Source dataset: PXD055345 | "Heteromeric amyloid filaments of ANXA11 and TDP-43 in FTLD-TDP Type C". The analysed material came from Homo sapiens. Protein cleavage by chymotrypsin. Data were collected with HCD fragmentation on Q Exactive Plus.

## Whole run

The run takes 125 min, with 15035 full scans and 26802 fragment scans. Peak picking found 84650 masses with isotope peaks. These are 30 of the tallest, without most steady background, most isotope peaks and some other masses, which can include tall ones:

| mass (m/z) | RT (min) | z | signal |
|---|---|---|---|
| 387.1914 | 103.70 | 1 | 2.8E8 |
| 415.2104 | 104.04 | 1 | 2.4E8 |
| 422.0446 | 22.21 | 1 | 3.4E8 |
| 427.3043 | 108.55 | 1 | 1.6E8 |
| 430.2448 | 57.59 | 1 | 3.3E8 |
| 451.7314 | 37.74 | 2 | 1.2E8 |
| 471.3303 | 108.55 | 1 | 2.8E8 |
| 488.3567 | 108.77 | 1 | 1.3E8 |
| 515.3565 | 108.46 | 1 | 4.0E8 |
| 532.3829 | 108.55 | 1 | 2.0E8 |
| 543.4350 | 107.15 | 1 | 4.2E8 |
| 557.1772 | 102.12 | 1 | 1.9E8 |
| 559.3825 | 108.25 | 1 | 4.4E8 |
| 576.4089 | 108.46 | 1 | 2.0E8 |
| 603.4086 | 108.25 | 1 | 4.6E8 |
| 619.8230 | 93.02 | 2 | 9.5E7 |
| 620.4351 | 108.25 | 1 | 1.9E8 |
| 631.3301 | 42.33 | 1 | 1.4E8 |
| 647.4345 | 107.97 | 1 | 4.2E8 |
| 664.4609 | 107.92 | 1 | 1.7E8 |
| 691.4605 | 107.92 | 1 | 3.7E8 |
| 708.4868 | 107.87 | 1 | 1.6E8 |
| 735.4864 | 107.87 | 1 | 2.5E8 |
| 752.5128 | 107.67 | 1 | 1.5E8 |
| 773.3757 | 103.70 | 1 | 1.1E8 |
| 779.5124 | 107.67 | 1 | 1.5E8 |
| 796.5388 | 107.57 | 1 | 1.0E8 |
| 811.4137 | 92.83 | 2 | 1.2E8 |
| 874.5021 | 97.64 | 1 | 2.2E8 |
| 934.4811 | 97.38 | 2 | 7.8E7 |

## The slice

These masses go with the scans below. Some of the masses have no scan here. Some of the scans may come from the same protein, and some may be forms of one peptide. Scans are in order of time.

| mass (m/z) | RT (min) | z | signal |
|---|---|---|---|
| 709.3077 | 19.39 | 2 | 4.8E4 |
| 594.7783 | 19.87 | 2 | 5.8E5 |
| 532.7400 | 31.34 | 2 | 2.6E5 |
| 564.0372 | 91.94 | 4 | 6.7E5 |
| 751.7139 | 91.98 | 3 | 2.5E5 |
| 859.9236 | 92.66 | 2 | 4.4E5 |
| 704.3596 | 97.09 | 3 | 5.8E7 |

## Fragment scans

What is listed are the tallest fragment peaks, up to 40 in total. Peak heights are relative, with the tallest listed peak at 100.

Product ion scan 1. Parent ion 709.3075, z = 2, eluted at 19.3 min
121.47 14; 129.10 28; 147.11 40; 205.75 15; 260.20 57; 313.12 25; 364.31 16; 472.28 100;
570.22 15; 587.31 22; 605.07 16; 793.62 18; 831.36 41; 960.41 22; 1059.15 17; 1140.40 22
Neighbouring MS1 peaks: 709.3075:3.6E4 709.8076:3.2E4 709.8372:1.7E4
Fragment assignments: y1+ (147.11) | y2+ (260.20) | y4+ (472.28) | y5+ (587.31) | y7+ (831.36) | y8+ (960.41) | y1-H2O+ (129.10) | b3-NH3+ (313.12) | b5-NH3+ (570.22) | b10-H2O+ (1140.40)
Top candidate: QSNQEDEDPDIK
Certainty: 99%

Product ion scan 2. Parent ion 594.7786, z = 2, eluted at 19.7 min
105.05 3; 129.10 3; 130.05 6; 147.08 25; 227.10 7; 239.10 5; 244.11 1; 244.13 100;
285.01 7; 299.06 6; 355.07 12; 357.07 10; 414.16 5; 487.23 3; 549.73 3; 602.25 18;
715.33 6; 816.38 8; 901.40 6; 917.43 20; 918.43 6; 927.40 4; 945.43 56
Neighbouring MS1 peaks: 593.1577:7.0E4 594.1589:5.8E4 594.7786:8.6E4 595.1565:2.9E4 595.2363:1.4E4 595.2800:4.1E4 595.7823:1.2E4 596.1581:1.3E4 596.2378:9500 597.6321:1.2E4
Fragment assignments: y1+ (147.08) | y2+ (244.13) | b4+ (487.23) | b5+ (602.25) | b6+ (715.33) | b7+ (816.38) | b8+ (945.43) | y1-NH3+ (130.05) | y2-NH3+ (227.10) | a8+ (917.43)
Top candidate: SRNEDITEPQ
Certainty: 55%
Close rivals: SNREDITEPQ, 40%
Two adjacent residues could be the other way round.

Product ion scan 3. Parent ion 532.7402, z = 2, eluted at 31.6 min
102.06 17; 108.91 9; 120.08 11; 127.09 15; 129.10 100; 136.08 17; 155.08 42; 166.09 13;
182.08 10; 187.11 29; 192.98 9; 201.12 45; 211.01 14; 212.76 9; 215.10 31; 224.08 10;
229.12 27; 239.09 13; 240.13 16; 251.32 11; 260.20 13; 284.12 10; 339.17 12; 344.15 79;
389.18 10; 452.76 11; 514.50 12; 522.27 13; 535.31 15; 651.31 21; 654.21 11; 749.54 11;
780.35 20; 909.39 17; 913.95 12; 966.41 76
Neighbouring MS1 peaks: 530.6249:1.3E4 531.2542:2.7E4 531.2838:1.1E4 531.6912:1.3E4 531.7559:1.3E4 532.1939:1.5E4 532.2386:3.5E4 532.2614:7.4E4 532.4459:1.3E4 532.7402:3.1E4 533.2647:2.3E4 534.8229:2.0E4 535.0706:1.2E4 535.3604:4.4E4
Fragment assignments: y1+ (166.09) | y4+ (522.27) | y5+ (651.31) | y6+ (780.35) | y7+ (909.39) | y8+ (966.41) | b2+ (155.08) | b3+ (284.12) | a2+ (127.09) | E immonium (102.06) | F immonium (120.08)
Top candidate: PGEEEERAF isolated at M+1
Certainty: 99%

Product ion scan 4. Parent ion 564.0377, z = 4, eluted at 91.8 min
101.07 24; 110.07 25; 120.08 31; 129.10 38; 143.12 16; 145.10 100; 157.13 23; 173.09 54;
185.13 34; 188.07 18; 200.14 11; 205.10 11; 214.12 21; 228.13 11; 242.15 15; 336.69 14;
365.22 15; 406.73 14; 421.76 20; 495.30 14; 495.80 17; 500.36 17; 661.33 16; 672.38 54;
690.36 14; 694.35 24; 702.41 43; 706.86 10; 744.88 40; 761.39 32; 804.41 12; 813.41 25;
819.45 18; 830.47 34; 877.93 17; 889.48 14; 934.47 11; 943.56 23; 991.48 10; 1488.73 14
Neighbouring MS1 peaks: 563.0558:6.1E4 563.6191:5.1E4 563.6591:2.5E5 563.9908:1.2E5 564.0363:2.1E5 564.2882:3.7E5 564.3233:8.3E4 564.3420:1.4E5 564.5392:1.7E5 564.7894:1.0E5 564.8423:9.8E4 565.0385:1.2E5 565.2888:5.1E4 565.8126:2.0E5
Fragment assignments: y1+ (205.10) | y5+ (690.36) | y6+ (761.39) | y7+ (889.48) | y12+ (1488.73) | y12++ (744.88) | y13++ (813.41) | y14++ (877.93) | y15++ (934.47) | y16+++ (661.33) | y17+++ (694.35) | b2+ (173.09) | b9+ (991.48) | y13-H2O++ (804.41) | a2+ (145.10) | int KA (200.14) | int VN (214.12) | int NL (228.13) | H immonium (110.07)
Top candidate: TAVNLEHPEMLEKASRELW
Certainty: 99%

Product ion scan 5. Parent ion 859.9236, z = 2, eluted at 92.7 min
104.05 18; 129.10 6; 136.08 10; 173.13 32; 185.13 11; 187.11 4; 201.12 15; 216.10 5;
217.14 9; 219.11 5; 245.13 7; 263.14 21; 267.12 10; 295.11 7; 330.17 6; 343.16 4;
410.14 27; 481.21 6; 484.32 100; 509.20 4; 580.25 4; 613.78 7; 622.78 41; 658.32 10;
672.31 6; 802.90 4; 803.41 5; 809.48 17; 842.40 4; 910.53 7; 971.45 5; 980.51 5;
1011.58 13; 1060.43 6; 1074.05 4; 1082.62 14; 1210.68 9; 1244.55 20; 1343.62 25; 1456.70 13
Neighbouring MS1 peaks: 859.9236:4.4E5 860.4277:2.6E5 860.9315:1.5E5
Fragment assignments: y2+ (263.14) | b2+ (185.13) | b9+ (971.45) | b12+ (1244.55) | b12++ (622.78) | b13+ (1343.62) | b13++ (672.31) | b14+ (1456.70) | y2-H2O+ (245.13) | b12-H2O++ (613.78) | M immonium (104.05)
Top candidate: LAASQSFHEGTDVIML
Certainty: 90%

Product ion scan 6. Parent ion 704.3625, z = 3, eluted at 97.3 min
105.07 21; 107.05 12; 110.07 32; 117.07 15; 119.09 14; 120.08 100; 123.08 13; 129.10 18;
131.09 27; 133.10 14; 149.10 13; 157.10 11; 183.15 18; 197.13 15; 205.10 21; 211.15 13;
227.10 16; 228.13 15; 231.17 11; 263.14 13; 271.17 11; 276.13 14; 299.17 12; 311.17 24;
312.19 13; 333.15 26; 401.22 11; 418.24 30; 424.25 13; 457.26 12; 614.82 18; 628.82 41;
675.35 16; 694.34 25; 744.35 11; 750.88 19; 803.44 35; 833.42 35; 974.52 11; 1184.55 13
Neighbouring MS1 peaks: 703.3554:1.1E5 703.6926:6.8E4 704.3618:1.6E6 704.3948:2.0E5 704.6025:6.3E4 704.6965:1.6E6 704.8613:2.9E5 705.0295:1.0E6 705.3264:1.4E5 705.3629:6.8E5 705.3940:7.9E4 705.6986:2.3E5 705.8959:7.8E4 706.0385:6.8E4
Fragment assignments: y10+ (1184.55) | y15++ (833.42) | b3+ (276.13) | b4+ (333.15) | int PIT (312.19) | H immonium (110.07) | F immonium (120.08)
Top candidate: GAFGLPITVAHVDGQTHMLF
Certainty: 60%

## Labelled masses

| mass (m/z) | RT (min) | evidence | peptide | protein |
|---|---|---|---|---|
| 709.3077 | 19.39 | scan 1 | QSNQEDEDPDIK | RASGRF2 |
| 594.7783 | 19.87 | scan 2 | SRNEDITEPQ (uncertain) | GSTK1, if the peptide is right |
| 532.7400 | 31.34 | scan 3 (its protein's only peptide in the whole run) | PGEEEERAF isolated at M+1 | RNF31 (rests on one peptide) |
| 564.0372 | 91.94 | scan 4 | TAVNLEHPEMLEKASRELW | GSTK1 |
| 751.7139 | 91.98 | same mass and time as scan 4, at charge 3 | TAVNLEHPEMLEKASRELW | GSTK1 |
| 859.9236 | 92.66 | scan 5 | LAASQSFHEGTDVIML | AP3D1 |
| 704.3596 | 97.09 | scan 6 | GAFGLPITVAHVDGQTHMLF (uncertain) | GSTK1, if the peptide is right |